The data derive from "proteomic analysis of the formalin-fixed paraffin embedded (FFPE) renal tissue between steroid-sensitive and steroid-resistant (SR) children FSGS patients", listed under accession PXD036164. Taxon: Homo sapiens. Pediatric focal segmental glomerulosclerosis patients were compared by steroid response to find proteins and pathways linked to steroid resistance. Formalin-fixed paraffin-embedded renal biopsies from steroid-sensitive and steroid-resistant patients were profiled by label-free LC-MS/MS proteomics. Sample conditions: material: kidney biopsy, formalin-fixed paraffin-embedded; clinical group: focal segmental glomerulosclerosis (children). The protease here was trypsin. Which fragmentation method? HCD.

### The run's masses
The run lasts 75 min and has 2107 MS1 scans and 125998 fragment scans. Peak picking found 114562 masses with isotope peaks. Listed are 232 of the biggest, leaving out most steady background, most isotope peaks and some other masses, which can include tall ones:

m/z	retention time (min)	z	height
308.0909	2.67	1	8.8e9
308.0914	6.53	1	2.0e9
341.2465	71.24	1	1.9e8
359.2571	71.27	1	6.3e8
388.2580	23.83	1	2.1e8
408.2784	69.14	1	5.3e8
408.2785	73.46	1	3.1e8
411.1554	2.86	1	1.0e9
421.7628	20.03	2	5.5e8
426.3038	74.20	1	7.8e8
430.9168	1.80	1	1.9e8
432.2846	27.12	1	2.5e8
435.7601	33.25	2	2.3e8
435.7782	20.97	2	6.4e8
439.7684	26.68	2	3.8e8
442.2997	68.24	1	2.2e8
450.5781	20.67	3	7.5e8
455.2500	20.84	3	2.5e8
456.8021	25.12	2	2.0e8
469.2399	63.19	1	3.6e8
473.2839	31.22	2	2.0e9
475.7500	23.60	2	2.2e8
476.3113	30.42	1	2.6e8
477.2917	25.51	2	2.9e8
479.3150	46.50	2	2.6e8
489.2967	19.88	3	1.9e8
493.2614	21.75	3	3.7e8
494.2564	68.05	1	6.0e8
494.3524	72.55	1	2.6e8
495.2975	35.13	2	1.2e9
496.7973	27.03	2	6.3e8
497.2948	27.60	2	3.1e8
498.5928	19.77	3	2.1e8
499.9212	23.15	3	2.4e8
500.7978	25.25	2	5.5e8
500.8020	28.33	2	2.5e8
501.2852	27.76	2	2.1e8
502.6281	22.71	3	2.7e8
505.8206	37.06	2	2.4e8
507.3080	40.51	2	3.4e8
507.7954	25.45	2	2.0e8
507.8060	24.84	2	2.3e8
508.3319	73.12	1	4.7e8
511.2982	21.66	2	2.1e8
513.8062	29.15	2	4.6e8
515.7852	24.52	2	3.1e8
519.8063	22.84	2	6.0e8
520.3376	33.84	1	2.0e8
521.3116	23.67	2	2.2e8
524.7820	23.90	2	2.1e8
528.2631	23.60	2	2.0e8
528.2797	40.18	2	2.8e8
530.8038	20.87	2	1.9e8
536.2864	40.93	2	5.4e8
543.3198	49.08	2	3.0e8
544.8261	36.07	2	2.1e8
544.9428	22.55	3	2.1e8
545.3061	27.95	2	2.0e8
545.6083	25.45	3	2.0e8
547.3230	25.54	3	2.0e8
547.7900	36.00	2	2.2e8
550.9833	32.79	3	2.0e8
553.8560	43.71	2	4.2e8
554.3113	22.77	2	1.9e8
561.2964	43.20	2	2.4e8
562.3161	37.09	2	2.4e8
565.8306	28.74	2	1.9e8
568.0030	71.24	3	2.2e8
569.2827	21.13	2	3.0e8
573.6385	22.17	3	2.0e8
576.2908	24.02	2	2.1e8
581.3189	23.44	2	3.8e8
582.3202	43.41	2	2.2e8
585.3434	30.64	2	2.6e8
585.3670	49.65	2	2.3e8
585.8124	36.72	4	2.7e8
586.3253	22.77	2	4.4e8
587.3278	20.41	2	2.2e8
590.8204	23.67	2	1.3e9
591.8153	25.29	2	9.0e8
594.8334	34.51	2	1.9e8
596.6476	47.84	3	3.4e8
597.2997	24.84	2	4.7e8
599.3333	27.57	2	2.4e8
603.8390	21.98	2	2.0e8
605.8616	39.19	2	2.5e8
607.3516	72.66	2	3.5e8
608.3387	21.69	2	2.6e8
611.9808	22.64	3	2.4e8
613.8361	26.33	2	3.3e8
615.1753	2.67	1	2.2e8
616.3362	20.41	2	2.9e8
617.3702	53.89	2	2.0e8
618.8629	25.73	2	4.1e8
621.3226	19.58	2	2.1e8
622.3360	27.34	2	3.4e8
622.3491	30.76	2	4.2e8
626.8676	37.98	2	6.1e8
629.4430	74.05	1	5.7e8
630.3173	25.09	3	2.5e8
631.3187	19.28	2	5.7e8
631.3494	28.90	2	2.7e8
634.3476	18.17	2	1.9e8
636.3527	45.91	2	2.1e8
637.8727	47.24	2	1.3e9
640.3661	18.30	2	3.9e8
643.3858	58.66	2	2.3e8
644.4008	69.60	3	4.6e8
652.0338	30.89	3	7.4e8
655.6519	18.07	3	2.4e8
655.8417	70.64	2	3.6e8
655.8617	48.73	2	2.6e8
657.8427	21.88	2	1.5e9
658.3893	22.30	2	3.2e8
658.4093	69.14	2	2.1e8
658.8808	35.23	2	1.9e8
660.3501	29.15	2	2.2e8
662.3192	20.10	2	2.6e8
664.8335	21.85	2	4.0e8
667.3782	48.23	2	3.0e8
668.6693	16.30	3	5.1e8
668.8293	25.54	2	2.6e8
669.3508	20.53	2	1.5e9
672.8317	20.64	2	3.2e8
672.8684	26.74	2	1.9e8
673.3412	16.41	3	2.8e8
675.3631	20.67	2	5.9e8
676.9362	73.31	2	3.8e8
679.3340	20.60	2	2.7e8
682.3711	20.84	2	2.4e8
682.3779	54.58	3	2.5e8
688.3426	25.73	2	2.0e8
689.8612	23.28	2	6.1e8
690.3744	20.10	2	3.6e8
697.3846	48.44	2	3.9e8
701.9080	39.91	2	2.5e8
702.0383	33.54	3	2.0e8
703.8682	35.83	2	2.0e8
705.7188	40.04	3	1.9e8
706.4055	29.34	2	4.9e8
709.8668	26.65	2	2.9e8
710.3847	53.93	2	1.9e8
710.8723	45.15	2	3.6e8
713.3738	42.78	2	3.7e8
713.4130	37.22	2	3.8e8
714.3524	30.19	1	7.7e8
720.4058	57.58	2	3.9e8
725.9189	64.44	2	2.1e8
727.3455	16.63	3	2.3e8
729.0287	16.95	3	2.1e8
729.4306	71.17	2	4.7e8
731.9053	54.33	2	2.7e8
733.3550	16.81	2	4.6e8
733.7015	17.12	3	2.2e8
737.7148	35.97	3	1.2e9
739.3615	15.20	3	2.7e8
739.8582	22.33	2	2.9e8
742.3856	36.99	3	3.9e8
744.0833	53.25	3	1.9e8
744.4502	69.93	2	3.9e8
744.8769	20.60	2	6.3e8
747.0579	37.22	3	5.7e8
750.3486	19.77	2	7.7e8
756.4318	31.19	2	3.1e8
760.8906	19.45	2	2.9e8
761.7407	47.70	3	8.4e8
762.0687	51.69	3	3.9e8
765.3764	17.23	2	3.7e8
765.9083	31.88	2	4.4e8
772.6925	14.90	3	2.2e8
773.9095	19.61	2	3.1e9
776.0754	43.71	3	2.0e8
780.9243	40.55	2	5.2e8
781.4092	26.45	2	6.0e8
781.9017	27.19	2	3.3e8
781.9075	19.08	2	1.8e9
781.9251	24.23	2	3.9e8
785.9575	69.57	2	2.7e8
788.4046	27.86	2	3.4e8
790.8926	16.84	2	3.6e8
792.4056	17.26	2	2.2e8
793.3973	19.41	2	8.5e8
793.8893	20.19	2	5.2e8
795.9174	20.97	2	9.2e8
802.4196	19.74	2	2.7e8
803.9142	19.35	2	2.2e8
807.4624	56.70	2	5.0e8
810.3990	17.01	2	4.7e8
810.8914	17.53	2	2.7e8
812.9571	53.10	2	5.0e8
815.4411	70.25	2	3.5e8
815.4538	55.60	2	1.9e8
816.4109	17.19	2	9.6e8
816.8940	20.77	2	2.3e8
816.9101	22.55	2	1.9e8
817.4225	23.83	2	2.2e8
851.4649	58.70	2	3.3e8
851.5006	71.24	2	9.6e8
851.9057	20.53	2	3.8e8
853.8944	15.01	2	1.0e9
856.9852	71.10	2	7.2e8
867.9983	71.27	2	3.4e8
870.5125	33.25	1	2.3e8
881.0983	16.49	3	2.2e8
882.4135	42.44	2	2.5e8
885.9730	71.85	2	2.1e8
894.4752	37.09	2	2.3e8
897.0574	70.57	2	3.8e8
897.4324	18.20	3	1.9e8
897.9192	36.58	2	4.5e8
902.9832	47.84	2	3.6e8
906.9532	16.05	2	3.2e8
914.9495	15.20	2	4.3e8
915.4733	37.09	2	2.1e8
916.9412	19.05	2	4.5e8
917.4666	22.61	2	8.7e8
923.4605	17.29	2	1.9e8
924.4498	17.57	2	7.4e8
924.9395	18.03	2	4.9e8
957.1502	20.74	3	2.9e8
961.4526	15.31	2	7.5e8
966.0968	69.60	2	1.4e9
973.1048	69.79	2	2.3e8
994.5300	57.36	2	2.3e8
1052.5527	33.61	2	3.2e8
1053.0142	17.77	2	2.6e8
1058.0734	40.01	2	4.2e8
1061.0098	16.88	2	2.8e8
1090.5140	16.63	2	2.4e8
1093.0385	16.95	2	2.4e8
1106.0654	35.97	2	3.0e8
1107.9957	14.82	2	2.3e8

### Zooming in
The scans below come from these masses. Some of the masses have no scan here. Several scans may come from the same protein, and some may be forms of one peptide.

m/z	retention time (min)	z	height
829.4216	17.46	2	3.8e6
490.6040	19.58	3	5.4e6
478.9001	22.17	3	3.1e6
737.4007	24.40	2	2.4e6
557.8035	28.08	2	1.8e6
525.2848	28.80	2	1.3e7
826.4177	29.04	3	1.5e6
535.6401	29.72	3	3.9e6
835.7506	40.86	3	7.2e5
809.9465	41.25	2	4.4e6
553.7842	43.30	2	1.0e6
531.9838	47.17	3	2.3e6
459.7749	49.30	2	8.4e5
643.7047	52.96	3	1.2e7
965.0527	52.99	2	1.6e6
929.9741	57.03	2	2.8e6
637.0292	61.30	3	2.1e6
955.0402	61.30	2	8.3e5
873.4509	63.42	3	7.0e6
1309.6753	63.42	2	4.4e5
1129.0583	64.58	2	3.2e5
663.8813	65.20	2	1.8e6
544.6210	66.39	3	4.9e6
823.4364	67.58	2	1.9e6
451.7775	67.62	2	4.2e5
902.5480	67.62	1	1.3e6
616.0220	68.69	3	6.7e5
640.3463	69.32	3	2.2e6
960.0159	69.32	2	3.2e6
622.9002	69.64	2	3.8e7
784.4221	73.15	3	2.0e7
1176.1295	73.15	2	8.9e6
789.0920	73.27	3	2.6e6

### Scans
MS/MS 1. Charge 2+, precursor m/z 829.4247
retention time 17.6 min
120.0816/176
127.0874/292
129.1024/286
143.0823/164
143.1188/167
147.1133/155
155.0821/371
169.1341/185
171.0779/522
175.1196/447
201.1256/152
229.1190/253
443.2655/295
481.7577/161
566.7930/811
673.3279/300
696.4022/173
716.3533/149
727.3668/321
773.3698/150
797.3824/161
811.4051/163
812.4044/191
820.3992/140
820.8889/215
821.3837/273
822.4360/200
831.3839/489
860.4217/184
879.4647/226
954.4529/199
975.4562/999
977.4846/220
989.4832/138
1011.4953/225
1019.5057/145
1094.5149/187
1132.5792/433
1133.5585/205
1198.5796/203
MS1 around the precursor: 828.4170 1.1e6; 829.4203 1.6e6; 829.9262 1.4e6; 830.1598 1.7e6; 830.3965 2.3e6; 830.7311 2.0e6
Annotation:
y1	147.1133
y1-18	129.1024
y9-17^2+	481.7577
imm. F	120.0816
Peptide: M[Oxidation]FDRIFGQANTTLK (prob. 0.20); KM[Oxidation]FLGDAVDVFE[Methyl]TR (prob. 0.10); KM[Oxidation]FLGDAVD[Methyl]VFETR (prob. 0.05)

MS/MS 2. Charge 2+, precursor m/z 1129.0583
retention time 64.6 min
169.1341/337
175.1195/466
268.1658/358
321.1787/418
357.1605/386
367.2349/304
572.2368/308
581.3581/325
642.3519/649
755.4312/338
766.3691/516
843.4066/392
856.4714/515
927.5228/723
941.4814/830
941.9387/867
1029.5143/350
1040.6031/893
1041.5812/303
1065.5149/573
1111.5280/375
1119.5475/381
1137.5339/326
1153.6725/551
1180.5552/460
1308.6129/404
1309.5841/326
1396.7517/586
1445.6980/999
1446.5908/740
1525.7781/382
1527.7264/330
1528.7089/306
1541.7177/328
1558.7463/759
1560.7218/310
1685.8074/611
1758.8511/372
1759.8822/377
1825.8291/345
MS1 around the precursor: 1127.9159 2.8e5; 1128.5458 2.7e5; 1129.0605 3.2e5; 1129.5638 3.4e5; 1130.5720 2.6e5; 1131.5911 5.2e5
Annotation:
y3	321.1787
y6	642.3519
y7	755.4312
y8	856.4714
y9	927.5228
y10	1040.6031
y11	1153.6725
y13	1396.7517
y15	1685.8074
y15^2+	843.4066
y17^2+	941.4814
b5	572.2368
Peptide: MEDPVC[Carbamidomethyl]ENEILATLHAISSK (prob. 0.90)
Protein: Glycine dehydrogenase (decarboxylating), mitochondrial (GLDC, P23378)

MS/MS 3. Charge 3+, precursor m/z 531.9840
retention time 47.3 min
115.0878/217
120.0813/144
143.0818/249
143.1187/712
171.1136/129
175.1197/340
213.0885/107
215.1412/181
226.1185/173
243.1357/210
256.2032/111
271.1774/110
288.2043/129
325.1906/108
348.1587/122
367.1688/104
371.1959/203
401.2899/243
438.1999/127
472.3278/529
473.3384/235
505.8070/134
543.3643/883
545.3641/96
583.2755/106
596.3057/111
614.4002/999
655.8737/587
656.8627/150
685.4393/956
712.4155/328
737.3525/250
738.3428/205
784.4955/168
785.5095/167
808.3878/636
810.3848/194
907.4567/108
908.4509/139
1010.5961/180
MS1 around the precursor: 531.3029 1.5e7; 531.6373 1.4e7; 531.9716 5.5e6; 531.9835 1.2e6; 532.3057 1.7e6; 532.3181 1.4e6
Annotation: none made
Peptide: no confident match
A peptide near this m/z would explain some peaks: LEQPDPGAVAAAAILR [z=3] - y1 175.1197, b2 243.1357, y2 288.2043, y3 401.2899, y4 472.3278, y5 543.3643, b5 583.2755, y6 614.4002, y7 685.4393, b8 808.3878, b9 907.4567

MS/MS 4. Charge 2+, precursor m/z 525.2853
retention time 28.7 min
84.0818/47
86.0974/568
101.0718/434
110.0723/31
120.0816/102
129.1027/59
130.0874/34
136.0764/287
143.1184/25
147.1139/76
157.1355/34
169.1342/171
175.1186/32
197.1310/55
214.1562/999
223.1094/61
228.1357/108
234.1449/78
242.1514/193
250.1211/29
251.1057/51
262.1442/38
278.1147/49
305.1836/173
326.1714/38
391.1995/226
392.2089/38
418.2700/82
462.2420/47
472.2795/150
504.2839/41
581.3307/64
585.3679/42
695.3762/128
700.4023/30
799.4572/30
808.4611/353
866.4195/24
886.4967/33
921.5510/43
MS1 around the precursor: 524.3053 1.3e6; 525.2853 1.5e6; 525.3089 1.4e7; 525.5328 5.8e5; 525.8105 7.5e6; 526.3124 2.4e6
Annotation:
y1	147.1139
y2	262.1442
y4	472.2795
y5	585.3679
y6	700.4023
y7	799.4572
y8	886.4967
b2	251.1057
y1-18	129.1027
y1-17	130.0874
a2	223.1094
internal DIP	326.1714
imm. K-17	84.0818
imm. L/I	86.0974
imm. Y	136.0764
Peptide: YSVDIPLDK (prob. 0.99)
Protein: Large ribosomal subunit protein eL27 (RPL27, P61353)

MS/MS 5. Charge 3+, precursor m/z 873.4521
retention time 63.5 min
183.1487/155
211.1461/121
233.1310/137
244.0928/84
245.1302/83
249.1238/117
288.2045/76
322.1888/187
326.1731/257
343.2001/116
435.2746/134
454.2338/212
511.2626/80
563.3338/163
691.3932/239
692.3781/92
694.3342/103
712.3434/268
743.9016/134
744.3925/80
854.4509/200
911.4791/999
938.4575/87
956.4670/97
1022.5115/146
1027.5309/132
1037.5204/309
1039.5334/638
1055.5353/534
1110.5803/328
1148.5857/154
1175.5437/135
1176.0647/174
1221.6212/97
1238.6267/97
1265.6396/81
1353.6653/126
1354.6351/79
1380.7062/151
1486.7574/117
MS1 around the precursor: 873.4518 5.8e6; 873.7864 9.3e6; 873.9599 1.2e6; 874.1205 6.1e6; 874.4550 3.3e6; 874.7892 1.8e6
Annotation:
y2	322.1888
y3	435.2746
y4	563.3338
y5	691.3932
y6	854.4509
y7	911.4791
y8	1039.5334
y9	1110.5803
y10	1238.6267
y11	1353.6653
y17^2+	1022.5115
b6	712.3434
b8	956.4670
b9	1055.5353
b12	1380.7062
y10-17	1221.6212
b6-18	694.3342
b8-18	938.4575
b9-18	1037.5204
a2	249.1238
internal PL-28	183.1487
internal PL	211.1461
internal DQ	244.0928
internal PF	245.1302
internal PLD	326.1731
internal PLDQ	454.2338
Peptide: EFANIHPFVPLDQAQGYQQLFR (prob. 0.99)
Protein: Glycine dehydrogenase (decarboxylating), mitochondrial (GLDC, P23378)

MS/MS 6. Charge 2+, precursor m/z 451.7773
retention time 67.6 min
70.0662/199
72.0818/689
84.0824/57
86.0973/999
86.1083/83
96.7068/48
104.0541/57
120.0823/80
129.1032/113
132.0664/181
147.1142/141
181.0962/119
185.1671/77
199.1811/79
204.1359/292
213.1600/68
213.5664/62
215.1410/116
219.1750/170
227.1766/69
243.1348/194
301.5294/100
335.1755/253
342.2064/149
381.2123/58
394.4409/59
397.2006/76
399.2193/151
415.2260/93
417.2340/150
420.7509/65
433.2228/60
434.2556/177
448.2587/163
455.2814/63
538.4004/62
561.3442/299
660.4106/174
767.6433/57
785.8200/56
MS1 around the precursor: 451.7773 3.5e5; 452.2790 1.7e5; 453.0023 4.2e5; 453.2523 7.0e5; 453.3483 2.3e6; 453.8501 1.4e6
Annotation:
y1	147.1142
y2	204.1359
y3	335.1755
y4	448.2587
y5	561.3442
y6	660.4106
b2	243.1348
b3	342.2064
b4	455.2814
y1-18	129.1032
a2	215.1410
internal LV-28	185.1671
internal LL-28	199.1811
internal LV	213.1600
internal LL	227.1766
imm. V	72.0818
imm. K-17	84.0824
imm. L/I	86.0973
imm. M	104.0541
Peptide: [Formyl]-TLVLLMGK (prob. 0.85)
Protein: Profilin-1 (PFN1, P07737)

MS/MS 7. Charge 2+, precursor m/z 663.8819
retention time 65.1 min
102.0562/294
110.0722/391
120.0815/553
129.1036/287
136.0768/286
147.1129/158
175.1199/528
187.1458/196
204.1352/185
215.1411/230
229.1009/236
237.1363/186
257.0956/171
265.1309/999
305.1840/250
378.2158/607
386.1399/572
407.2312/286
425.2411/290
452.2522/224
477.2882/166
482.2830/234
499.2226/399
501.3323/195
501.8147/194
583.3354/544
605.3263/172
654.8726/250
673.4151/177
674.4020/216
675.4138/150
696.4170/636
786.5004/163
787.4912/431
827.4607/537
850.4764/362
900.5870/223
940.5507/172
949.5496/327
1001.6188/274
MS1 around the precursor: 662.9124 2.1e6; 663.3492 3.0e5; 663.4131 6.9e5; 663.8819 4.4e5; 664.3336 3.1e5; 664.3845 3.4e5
Annotation:
y1	147.1129
y2	204.1352
y3	305.1840
y4	452.2522
y8	850.4764
y9	949.5496
b2	265.1309
b3	378.2158
b4	477.2882
y1-18	129.1036
a2	237.1363
precursor-18^2+	654.8726
imm. H	110.0722
imm. F	120.0815
Peptide: [Formyl]-VHLVGIDIFTGK (prob. 0.90)
Protein: Eukaryotic translation initiation factor 5A-1 (EIF5A, P63241) (or a close relative)

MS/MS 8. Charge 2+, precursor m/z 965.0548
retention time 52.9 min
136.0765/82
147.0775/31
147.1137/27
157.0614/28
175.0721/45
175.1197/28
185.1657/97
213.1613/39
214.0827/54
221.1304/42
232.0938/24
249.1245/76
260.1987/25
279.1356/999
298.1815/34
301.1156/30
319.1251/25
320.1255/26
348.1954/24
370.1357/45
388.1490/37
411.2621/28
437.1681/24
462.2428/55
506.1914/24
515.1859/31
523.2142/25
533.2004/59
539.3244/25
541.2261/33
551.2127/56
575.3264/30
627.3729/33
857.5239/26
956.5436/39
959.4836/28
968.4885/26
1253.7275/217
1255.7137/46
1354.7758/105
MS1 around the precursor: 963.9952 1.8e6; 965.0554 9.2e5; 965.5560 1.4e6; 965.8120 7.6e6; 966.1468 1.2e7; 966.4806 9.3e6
Annotation:
y1	175.1197
y8	857.5239
y12	1253.7275
y12^2+	627.3729
y13	1354.7758
b2	249.1245
b3	348.1954
b5	575.3264
a2	221.1304
precursor-17^2+	956.5436
Peptide: TFVNITPAEVGVLVGK[Methyl]DR (prob. 0.30); TFVNITPAEVGVLVGKD[Methyl]R (prob. 0.10)
Localization is not certain.
Protein: Profilin-1 (PFN1, P07737), if the peptide is right

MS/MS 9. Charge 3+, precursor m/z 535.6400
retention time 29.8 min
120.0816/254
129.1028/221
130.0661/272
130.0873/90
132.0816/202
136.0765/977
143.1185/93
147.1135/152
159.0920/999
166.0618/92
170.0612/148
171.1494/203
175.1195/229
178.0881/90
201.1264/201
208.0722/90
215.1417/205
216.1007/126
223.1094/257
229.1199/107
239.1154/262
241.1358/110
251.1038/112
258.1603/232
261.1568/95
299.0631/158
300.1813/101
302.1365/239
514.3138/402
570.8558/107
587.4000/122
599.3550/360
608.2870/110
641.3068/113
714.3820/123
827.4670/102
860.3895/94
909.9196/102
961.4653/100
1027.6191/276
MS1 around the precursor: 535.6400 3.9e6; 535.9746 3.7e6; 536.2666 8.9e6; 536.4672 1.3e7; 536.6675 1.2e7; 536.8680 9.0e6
Annotation: none made
Peptide: none found

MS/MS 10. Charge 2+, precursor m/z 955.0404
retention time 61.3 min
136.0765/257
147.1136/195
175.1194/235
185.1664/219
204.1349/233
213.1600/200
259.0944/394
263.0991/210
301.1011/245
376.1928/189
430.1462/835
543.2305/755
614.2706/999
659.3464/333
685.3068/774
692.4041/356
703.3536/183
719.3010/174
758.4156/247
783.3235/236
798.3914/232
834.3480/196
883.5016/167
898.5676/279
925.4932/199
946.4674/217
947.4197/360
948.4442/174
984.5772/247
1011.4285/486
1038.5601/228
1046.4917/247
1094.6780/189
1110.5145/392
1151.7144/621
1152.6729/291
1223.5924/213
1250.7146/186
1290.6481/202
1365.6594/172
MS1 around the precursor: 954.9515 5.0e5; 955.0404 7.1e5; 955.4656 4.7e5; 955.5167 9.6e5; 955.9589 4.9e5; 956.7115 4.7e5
Annotation:
y1	147.1136
y2	204.1349
y7	659.3464
y8	758.4156
y10	984.5772
b2	263.0991
b3	376.1928
b8	925.4932
b9	1038.5601
b11	1250.7146
Peptide: DFLLGEHLLLVGNQGVGK (prob. 0.90)
Protein: von Willebrand factor A domain-containing protein 8 (VWA8, A3KMH1)

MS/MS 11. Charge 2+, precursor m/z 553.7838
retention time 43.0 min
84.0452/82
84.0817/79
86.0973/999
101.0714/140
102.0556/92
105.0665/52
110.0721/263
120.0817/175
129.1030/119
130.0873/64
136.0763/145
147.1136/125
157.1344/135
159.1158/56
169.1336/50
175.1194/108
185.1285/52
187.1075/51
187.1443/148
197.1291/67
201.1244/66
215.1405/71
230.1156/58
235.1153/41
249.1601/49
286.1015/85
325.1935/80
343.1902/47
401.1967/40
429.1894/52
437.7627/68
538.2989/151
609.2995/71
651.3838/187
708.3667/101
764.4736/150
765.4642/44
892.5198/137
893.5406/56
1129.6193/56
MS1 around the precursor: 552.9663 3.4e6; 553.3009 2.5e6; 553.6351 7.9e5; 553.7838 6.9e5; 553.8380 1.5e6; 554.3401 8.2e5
Annotation:
y1	175.1194
y5	609.2995
y6	708.3667
b3	286.1015
imm. E-18	84.0452
imm. L/I	86.0973
imm. E	102.0556
imm. F	120.0817
Peptide: [Formyl]-GAEIVADTFR (prob. 0.35)
Protein: Putative hydrolase DDAH2 (DDAH2, O95865), if the peptide is right

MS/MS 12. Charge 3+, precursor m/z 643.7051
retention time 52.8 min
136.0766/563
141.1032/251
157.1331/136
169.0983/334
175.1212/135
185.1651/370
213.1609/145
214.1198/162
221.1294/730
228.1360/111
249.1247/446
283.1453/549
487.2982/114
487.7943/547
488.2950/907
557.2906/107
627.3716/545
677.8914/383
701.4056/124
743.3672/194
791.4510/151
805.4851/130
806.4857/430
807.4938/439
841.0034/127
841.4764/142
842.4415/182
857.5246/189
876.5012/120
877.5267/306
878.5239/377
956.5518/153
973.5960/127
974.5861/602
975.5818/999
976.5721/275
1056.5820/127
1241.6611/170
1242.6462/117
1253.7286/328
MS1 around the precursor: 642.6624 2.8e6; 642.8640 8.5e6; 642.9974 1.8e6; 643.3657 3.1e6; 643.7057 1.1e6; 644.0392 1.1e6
Annotation:
y1	175.1212
y8	857.5246
y12	1253.7286
y12^2+	627.3716
y13^2+	677.8914
y15^2+	791.4510
b2	249.1247
a2	221.1294
Peptide: TFVNITPAEVGVLVGK[Methyl]DR (prob. 0.30); TFVNITPAEVGVLVGKD[Methyl]R (prob. 0.10)
Localization is not certain.
Protein: Profilin-1 (PFN1, P07737), if the peptide is right

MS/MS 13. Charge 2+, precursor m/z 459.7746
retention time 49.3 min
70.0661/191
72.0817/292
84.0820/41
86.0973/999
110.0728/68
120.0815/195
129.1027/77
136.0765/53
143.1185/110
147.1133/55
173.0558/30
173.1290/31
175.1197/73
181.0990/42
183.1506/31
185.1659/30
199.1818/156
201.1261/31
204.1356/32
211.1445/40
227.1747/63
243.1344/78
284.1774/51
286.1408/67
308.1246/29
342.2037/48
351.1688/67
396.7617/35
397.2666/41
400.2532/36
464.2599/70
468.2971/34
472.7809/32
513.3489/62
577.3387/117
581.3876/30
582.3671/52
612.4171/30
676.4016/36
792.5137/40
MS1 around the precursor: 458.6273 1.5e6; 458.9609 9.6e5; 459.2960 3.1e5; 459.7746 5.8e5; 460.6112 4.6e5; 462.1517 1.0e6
Against scan 6, this peptide measures about 15.99 Da heavier. Shared peaks include scan 6's b2, b3, y1 and y2. Moved by the same mass: that scan's y3 to 351.1688, y4 to 464.2599, y5 to 577.3387, y6 to 676.4016.
Annotation:
y1	147.1133
y2	204.1356
y3	351.1688
y4	464.2599
y5	577.3387
y6	676.4016
b2	243.1344
b3	342.2037
y1-18	129.1027
y4-64	400.2532
internal LL-28	199.1818
internal LL	227.1747
imm. V	72.0817
imm. K-17	84.0820
imm. L/I	86.0973
Peptide: [Formyl]-TLVLLM[Oxidation]GK (prob. 0.85)
Protein: Profilin-1 (PFN1, P07737)

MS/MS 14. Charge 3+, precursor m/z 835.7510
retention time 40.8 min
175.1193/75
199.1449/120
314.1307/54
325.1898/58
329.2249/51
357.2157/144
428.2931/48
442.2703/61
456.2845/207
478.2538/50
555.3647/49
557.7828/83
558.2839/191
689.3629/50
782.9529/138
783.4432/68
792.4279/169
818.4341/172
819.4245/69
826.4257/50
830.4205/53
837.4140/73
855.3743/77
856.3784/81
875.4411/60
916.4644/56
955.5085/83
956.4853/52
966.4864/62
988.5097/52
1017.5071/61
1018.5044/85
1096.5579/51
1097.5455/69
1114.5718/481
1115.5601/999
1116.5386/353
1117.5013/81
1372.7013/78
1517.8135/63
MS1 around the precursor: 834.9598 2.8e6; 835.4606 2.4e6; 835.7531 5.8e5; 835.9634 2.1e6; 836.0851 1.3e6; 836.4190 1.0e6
Annotation:
y1	175.1193
y7	818.4341
y8	955.5085
y8^2+	478.2538
y16^2+	966.4864
y18^2+	1096.5579
b3	314.1307
b19^2+	1116.5386
Peptide: [Formyl]-TSPFLTHQVFNSYHSETNIVR (prob. 0.35)
Protein: Glycine dehydrogenase (decarboxylating), mitochondrial (GLDC, P23378), if the peptide is right

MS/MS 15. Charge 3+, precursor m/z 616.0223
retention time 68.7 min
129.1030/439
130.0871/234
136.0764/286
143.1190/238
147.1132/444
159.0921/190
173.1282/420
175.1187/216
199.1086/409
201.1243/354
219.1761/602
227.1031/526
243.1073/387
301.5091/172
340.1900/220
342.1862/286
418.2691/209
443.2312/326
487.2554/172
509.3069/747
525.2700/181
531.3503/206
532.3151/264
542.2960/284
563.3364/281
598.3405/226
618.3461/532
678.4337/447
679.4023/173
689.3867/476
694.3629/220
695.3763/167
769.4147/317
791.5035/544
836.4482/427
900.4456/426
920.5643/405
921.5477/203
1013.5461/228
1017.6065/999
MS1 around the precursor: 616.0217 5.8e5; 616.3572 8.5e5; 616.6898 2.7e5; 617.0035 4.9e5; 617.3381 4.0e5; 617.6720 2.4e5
Annotation:
y1	147.1132
y4	418.2691
y5	531.3503
y6	678.4337
y7	791.5035
y8	920.5643
y9	1017.6065
y9^2+	509.3069
b2	201.1243
b4	443.2312
b5	542.2960
y1-18	129.1030
y1-17	130.0871
b5-17	525.2700
a2	173.1282
internal PEL	340.1900
internal PELF	487.2554
Peptide: TVNQVTSVPELFLTAVK (prob. 0.99)
Protein: Presequence protease, mitochondrial (PITRM1, Q5JRX3)

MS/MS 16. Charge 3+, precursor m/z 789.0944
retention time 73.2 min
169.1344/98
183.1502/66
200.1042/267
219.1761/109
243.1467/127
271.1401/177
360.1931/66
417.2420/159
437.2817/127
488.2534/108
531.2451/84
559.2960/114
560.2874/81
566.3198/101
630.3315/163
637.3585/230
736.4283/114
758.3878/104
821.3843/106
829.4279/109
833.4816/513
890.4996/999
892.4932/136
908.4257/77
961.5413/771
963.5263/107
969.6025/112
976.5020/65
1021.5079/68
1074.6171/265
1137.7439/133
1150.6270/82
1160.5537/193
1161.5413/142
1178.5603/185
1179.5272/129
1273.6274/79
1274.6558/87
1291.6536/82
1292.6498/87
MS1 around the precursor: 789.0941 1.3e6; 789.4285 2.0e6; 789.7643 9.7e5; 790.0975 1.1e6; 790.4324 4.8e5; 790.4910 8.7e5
Annotation:
y3	437.2817
y4	566.3198
y5	637.3585
y6	736.4283
y7	833.4816
y7^2+	417.2420
y8	890.4996
y9	961.5413
y10	1074.6171
b3	200.1042
b4	271.1401
b7	630.3315
b8	758.3878
b9	829.4279
b10	976.5020
b12	1178.5603
b13	1291.6536
b12-18	1160.5537
b12-17	1161.5413
b13-18	1273.6274
a4	243.1467
internal PYV	360.1931
internal PYVQ	488.2534
b13 13C	1292.6498
Peptide: AGAAPYVQAFDSLLAGPVAEYLK[Methyl] (prob. 0.70); AGAAPYVQAFDSLLAGPVAE[Methyl]YLK (prob. 0.10)
Localization is not certain.
Protein: Adenylyl cyclase-associated protein 1 (CAP1, Q01518), if the peptide is right

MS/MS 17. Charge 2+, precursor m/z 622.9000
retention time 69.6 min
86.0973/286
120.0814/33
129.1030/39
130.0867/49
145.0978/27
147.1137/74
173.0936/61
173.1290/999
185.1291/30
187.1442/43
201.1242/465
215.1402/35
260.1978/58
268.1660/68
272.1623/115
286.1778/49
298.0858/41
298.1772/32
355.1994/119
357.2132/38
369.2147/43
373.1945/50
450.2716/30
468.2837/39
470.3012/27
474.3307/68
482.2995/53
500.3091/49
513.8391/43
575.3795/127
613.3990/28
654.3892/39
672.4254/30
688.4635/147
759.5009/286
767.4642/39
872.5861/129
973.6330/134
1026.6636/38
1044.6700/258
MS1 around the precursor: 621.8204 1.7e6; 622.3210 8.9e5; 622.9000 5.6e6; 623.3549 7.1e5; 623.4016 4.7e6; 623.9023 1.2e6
Annotation:
y1	147.1137
y2	260.1978
y4	474.3307
y5	575.3795
y6	688.4635
y7	759.5009
y8	872.5861
y9	973.6330
y10	1044.6700
b2	201.1242
b3	272.1623
y1-18	129.1030
y1-17	130.0867
y10-18	1026.6636
y10-18^2+	513.8391
b4-18	355.1994
b5-18	468.2837
a2	173.1290
internal AT-28	145.0978
internal AT	173.0936
internal IA	185.1291
internal TL-28	187.1442
internal TL	215.1402
internal IAT-18	268.1660
internal IAT	286.1778
internal ATLA	357.2132
imm. L/I	86.0973
Peptide: SIATLAITTLLK (prob. 0.99)
Protein: Coatomer subunit gamma-1 (COPG1, Q9Y678) (or a close relative)

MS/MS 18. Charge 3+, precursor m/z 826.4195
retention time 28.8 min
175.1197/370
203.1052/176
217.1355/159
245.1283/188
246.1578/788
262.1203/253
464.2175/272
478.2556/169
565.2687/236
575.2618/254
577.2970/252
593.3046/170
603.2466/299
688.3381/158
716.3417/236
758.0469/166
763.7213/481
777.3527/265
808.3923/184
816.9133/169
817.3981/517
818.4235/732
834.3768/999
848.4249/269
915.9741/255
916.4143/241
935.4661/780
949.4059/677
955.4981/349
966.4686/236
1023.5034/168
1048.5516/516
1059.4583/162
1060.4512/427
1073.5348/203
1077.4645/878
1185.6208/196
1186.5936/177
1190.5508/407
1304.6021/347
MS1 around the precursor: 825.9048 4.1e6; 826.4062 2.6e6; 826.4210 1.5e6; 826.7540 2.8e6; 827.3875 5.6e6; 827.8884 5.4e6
Annotation:
y1	175.1197
y7	818.4235
y8	955.4981
y8^2+	478.2556
y16^2+	966.4686
y19^3+	763.7213
Peptide: TSPFLTHQVFNSYHSETNIVR (prob. 0.60)
Protein: Glycine dehydrogenase (decarboxylating), mitochondrial (GLDC, P23378), if the peptide is right

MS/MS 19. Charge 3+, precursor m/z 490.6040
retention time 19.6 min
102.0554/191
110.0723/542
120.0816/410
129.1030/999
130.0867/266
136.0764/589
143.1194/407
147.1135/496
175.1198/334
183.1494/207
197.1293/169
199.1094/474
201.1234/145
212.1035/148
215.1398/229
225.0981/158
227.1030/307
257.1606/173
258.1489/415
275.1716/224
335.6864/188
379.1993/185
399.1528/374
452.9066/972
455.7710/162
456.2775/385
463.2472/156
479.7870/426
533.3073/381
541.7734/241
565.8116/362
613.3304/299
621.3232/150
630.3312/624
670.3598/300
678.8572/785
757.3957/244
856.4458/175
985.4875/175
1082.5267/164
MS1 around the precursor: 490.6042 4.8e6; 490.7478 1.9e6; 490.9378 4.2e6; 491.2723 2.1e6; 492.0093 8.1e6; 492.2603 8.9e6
Annotation:
y1	147.1135
y2	275.1716
y8^2+	479.7870
y10^2+	565.8116
y11^2+	630.3312
y12^2+	678.8572
y12^3+	452.9066
y1-18	129.1030
y1-17	130.0867
y2-18	257.1606
y2-17	258.1489
y11-18^2+	621.3232
b4-18	379.1993
a2	183.1494
internal PEGD	399.1528
imm. E	102.0554
Peptide: LPEGDLGK[Methyl]EIEQK (prob. 0.50); LPEGDLGKE[Methyl]IEQK (prob. 0.20); LPEGDLGKEIE[Methyl]QK (prob. 0.20)
Localization is not certain.
Protein: Eukaryotic translation initiation factor 5A-1 (EIF5A, P63241) (or a close relative)

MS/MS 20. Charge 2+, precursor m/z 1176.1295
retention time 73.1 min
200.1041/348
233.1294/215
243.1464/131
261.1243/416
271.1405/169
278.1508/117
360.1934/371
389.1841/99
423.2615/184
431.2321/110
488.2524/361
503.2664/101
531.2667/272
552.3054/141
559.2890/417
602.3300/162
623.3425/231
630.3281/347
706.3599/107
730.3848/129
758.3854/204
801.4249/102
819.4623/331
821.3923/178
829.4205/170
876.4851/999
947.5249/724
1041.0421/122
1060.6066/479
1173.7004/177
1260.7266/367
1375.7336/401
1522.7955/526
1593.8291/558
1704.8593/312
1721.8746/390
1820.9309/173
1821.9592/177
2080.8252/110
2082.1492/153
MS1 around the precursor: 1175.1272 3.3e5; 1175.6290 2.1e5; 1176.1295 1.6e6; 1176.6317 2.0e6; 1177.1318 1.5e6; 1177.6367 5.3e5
Annotation:
y3	423.2615
y4	552.3054
y5	623.3425
y7	819.4623
y8	876.4851
y9	947.5249
y10	1060.6066
y11	1173.7004
y12	1260.7266
y13	1375.7336
y14	1522.7955
y19^2+	1041.0421
b3	200.1041
b4	271.1405
b6	531.2667
b7	630.3281
b8	758.3854
b9	829.4205
a4	243.1464
a6	503.2664
a7	602.3300
a9	801.4249
internal PY-28	233.1294
internal PY	261.1243
internal PYV	360.1934
internal APYV	431.2321
internal PYVQ	488.2524
internal PYVQA	559.2890
internal PYVQAF	706.3599
Peptide: AGAAPYVQAFDSLLAGPVAEYLK (prob. 0.99)
Protein: Adenylyl cyclase-associated protein 1 (CAP1, Q01518)

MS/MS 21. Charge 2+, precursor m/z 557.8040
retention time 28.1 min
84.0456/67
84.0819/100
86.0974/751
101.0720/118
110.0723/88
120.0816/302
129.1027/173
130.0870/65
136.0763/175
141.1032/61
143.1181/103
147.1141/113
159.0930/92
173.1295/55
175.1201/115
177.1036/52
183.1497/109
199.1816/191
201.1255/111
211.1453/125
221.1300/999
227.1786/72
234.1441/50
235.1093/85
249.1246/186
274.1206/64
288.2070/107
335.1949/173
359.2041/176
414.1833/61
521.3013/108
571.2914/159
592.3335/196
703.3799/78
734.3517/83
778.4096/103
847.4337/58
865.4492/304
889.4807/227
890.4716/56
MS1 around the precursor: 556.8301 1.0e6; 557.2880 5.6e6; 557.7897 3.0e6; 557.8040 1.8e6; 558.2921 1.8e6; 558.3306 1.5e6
Annotation:
y1	175.1201
y3	359.2041
y5	571.2914
y6	734.3517
y7	847.4337
a2	143.1181
imm. L/I	86.0974
imm. Y	136.0763
Peptide: GLPLYPDPSR (prob. 0.99)
Protein: Uncharacterized protein FLJ45252 (Q6ZSR9)
Probably co-isolated: TFSWASVTSK [z=2] - y1 147.1141, y2 234.1441, b2 249.1246, y3 335.1949, y6 592.3335, y7 778.4096, y8 865.4492

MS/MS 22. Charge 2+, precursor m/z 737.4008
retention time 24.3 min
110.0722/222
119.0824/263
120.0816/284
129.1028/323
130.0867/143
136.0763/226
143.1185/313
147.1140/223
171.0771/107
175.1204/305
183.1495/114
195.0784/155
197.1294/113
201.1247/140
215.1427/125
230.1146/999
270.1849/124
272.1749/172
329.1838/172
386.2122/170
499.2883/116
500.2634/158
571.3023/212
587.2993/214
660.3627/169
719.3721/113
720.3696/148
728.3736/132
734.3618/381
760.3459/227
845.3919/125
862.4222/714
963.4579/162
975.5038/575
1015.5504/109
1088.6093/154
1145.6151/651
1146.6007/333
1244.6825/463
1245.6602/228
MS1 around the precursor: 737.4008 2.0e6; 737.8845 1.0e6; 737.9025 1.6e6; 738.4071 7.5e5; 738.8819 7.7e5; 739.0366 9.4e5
Annotation:
y1	175.1204
y2	272.1749
y3	386.2122
y4	500.2634
y5	571.3023
y6	734.3618
y7	862.4222
y8	975.5038
y10	1145.6151
y11	1244.6825
b2	230.1146
b3	329.1838
b5	499.2883
y7-17	845.3919
internal VGL	270.1849
imm. Y	136.0763
Peptide: TQVGLIQYANNPR (prob. 0.99)
Protein: Integrin alpha-2 (ITGA2, P17301)

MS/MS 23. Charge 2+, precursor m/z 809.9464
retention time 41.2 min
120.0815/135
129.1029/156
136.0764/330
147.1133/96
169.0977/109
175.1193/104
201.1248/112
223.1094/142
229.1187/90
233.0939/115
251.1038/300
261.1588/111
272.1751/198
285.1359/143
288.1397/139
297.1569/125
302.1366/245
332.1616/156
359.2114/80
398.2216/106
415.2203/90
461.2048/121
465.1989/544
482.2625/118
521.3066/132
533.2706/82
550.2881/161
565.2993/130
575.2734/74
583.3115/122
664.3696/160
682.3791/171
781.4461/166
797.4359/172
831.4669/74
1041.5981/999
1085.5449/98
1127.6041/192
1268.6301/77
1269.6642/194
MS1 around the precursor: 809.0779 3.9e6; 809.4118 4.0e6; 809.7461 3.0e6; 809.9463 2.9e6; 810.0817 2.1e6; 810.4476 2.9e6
Annotation:
y1	147.1133
y2	261.1588
y7	831.4669
y9	1041.5981
y9^2+	521.3066
b2	251.1038
b4	465.1989
y1-18	129.1029
b2-18	233.0939
b3-18	332.1616
a2	223.1094
internal TV	201.1248
internal DI	229.1187
internal SVD	302.1366
internal SVDI	415.2203
internal PLDK[Formyl]	482.2625
internal PLDK[Formyl]T	583.3115
internal PLDK[Formyl]TV	682.3791
imm. Y	136.0764
Peptide: YSVDIPLDK[Formyl]TVVNK (prob. 0.35)
Protein: Large ribosomal subunit protein eL27 (RPL27, P61353), if the peptide is right

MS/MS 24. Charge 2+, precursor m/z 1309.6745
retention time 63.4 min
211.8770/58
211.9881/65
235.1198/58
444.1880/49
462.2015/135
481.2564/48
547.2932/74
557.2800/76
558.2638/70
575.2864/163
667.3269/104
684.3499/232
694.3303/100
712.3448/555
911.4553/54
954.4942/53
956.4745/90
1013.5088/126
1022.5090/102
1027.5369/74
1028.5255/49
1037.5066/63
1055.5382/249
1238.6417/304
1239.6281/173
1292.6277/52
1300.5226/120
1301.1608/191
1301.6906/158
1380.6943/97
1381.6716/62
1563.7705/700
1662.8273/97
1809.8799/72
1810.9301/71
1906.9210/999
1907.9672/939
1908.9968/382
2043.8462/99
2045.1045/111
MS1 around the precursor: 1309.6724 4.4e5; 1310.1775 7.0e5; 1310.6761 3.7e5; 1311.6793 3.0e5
Same neutral mass as scan 5, at another charge and at about the same time. The peaks in common include that scan's b6, b8, b9, b12, y10 and y17^2+.
Annotation:
y7	911.4553
y10	1238.6417
y13	1563.7705
y14	1662.8273
y17^2+	1022.5090
b4	462.2015
b5	575.2864
b6	712.3448
b8	956.4745
b9	1055.5382
b12	1380.6943
y17-18^2+	1013.5088
b4-18	444.1880
b5-18	557.2800
b5-17	558.2638
b6-18	694.3303
b9-18	1037.5066
a5	547.2932
a6	684.3499
a9	1027.5369
precursor-17^2+	1301.1608
internal HP	235.1198
internal HPFV	481.2564
Peptide: EFANIHPFVPLDQAQGYQQLFR (prob. 0.90)
Protein: Glycine dehydrogenase (decarboxylating), mitochondrial (GLDC, P23378)

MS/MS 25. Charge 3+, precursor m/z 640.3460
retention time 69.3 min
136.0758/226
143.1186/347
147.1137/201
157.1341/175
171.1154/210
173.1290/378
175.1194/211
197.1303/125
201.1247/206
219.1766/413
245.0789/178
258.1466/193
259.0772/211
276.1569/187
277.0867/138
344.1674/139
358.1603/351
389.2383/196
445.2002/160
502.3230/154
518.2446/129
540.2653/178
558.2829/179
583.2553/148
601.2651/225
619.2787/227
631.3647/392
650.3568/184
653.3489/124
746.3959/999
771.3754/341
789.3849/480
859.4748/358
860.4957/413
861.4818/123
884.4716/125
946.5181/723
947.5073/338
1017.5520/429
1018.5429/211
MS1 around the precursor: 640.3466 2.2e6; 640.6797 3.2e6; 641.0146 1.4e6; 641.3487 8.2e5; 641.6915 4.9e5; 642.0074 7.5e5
Annotation:
y1	147.1137
y2	276.1569
y3	389.2383
y4	502.3230
y5	631.3647
y6	746.3959
y7	859.4748
y8	946.5181
y9	1017.5520
b2	277.0867
b5	619.2787
b7	789.3849
y2-18	258.1466
b2-18	259.0772
b5-18	601.2651
b7-18	771.3754
internal LG-28	143.1186
internal LG	171.1154
internal SI-28	173.1290
internal SI	201.1247
internal DE	245.0789
internal IDE	358.1603
Peptide: EM[Oxidation]LQTLGLASIDELIEK (prob. 0.99)
Protein: Glycine dehydrogenase (decarboxylating), mitochondrial (GLDC, P23378)

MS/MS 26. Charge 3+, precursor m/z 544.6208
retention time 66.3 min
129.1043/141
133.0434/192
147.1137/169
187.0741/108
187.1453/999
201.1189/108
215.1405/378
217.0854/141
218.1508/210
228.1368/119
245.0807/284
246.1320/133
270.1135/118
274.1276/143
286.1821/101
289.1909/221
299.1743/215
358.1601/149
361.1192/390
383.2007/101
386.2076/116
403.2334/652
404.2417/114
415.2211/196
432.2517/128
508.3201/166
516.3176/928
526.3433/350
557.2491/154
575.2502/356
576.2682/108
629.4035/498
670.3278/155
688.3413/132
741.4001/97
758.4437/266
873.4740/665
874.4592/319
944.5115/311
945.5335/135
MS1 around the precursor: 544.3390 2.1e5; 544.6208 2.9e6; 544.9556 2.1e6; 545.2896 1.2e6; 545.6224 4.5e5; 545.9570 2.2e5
Annotation:
y1	147.1137
y2	218.1508
y3	289.1909
y4	403.2334
y5	516.3176
y6	629.4035
y7	758.4437
y8	873.4740
y9	944.5115
b2	215.1405
b3	286.1821
b4	415.2211
b5	575.2502
b6	688.3413
y1-18	129.1043
y4-17	386.2076
b6-18	670.3278
a2	187.1453
internal AD	187.0741
internal DE-28	217.0854
internal IN	228.1368
internal DE	245.0807
internal INA	299.1743
internal AEC[Carbamidomethyl]	361.1192
imm. C(cam)	133.0434
Peptide: TIAEC[Carbamidomethyl]LADELINAAK (prob. 0.99)
Protein: Small ribosomal subunit protein uS7 (RPS5, P46782)

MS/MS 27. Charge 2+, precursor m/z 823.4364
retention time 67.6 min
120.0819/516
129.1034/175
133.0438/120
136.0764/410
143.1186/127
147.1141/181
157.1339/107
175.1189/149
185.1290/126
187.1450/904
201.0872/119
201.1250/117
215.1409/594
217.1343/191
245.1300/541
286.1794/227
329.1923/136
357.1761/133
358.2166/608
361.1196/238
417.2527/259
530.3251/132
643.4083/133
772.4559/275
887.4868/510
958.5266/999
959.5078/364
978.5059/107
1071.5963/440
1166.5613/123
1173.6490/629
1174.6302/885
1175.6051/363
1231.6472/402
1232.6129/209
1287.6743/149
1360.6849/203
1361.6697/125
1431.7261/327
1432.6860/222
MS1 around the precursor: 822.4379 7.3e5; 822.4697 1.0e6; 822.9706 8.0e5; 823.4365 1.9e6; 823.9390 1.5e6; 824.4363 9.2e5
Annotation: none made
Peptide: no confident match

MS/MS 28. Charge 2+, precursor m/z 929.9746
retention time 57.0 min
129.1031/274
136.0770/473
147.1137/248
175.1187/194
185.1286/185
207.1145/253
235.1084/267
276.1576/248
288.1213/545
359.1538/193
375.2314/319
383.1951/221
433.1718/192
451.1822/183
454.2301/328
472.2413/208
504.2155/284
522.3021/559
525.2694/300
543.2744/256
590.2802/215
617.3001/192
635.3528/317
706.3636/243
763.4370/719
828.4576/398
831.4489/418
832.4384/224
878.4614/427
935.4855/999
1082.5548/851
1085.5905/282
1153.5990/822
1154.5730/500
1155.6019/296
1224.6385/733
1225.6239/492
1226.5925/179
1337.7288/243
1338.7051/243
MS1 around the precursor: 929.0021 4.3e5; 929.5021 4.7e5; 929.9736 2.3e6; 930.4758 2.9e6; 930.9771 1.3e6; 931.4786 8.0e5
Annotation:
y1	147.1137
y2	276.1576
y4	522.3021
y7	763.4370
b2	235.1084
b4	451.1822
y1-18	129.1031
b4-18	433.1718
b5-18	504.2155
b6-18	617.3001
a2	207.1145
internal SEA	288.1213
imm. Y	136.0770
Peptide: AYSEALAAFGNGALFVEK selected as M+1 (prob. 0.45); LQEKHQNKM[Oxidation]AHTYSK (prob. 0.05)
Different peptides fit this precursor.
Protein: Pyruvate carboxylase, mitochondrial (PC, P11498), if the peptide is right

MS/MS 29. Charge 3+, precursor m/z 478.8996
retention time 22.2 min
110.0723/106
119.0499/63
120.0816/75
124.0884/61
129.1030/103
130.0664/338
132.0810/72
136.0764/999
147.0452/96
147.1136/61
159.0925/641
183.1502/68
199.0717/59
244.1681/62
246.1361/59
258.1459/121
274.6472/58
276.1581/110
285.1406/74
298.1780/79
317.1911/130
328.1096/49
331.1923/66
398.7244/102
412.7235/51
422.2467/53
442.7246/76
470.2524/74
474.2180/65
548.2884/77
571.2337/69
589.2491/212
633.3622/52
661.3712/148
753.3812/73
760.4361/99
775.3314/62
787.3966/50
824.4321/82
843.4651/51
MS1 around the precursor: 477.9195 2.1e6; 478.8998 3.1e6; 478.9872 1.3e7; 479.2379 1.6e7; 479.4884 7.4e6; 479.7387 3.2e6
Annotation:
y4	470.2524
y6	753.3812
b7-18^2+	474.2180
imm. H	110.0723
imm. F	120.0816
imm. Y	136.0764
imm. W	159.0925
Peptide: FHSFYPWHTGR (prob. 0.60)
Protein: Inositol oxygenase (MIOX, Q9UGB7), if the peptide is right

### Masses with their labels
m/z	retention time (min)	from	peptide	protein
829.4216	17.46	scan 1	M[Oxidation]FDRIFGQANTTLK (only a guess)	-
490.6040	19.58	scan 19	LPEGDLGK[Methyl]EIEQK (site uncertain)	EIF5A (or a close relative)
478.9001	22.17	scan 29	FHSFYPWHTGR (uncertain)	MIOX, if the peptide is right
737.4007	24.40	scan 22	TQVGLIQYANNPR	ITGA2
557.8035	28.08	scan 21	GLPLYPDPSR	Uncharacterized protein FLJ45252 (Q6ZSR9)
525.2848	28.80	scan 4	YSVDIPLDK	RPL27
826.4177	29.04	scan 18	TSPFLTHQVFNSYHSETNIVR (uncertain)	GLDC, if the peptide is right
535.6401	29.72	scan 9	no label	-
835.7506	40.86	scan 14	[Formyl]-TSPFLTHQVFNSYHSETNIVR (only a guess)	GLDC, if the peptide is right
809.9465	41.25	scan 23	YSVDIPLDK[Formyl]TVVNK (only a guess)	RPL27, if the peptide is right
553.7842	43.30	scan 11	[Formyl]-GAEIVADTFR (only a guess)	DDAH2, if the peptide is right
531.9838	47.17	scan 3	no label	-
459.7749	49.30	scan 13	[Formyl]-TLVLLM[Oxidation]GK	PFN1
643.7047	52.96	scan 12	TFVNITPAEVGVLVGK[Methyl]DR (only a guess)	PFN1, if the peptide is right
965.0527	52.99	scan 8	TFVNITPAEVGVLVGK[Methyl]DR (only a guess)	PFN1, if the peptide is right
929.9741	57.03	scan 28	AYSEALAAFGNGALFVEK selected as M+1 (only a guess)	PC, if the peptide is right
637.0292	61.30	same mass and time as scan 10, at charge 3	DFLLGEHLLLVGNQGVGK	VWA8
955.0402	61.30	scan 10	DFLLGEHLLLVGNQGVGK	VWA8
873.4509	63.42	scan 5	EFANIHPFVPLDQAQGYQQLFR	GLDC
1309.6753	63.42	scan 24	EFANIHPFVPLDQAQGYQQLFR	GLDC
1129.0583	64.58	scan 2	MEDPVC[Carbamidomethyl]ENEILATLHAISSK	GLDC
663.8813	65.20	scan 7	[Formyl]-VHLVGIDIFTGK	EIF5A (or a close relative)
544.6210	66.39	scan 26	TIAEC[Carbamidomethyl]LADELINAAK	RPS5
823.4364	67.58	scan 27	no label	-
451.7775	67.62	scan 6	[Formyl]-TLVLLMGK	PFN1
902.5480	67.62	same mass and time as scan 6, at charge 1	[Formyl]-TLVLLMGK	PFN1
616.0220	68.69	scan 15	TVNQVTSVPELFLTAVK	PITRM1
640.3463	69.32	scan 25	EM[Oxidation]LQTLGLASIDELIEK	GLDC
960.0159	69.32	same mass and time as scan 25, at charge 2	EM[Oxidation]LQTLGLASIDELIEK	GLDC
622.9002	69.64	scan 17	SIATLAITTLLK	COPG1 (or a close relative)
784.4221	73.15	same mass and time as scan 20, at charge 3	AGAAPYVQAFDSLLAGPVAEYLK	CAP1
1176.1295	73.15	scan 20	AGAAPYVQAFDSLLAGPVAEYLK	CAP1
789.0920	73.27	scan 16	AGAAPYVQAFDSLLAGPVAEYLK[Methyl] (uncertain)	CAP1, if the peptide is right

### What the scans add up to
- Scans 2, 5, 24 and 25: 3 peptides of Glycine dehydrogenase (decarboxylating), mitochondrial (GLDC, P23378). These scans cover residues 77-93, 107-126 and 575-596 of its 1020 residues. Scans 14 and 18 may belong here too.
- Scans 7 and 19: 2 peptides of Eukaryotic translation initiation factor 5A-1 (EIF5A, P63241). These scans cover residues 56-67 and 114-126 of its 154 residues. Each could also come from a close relative.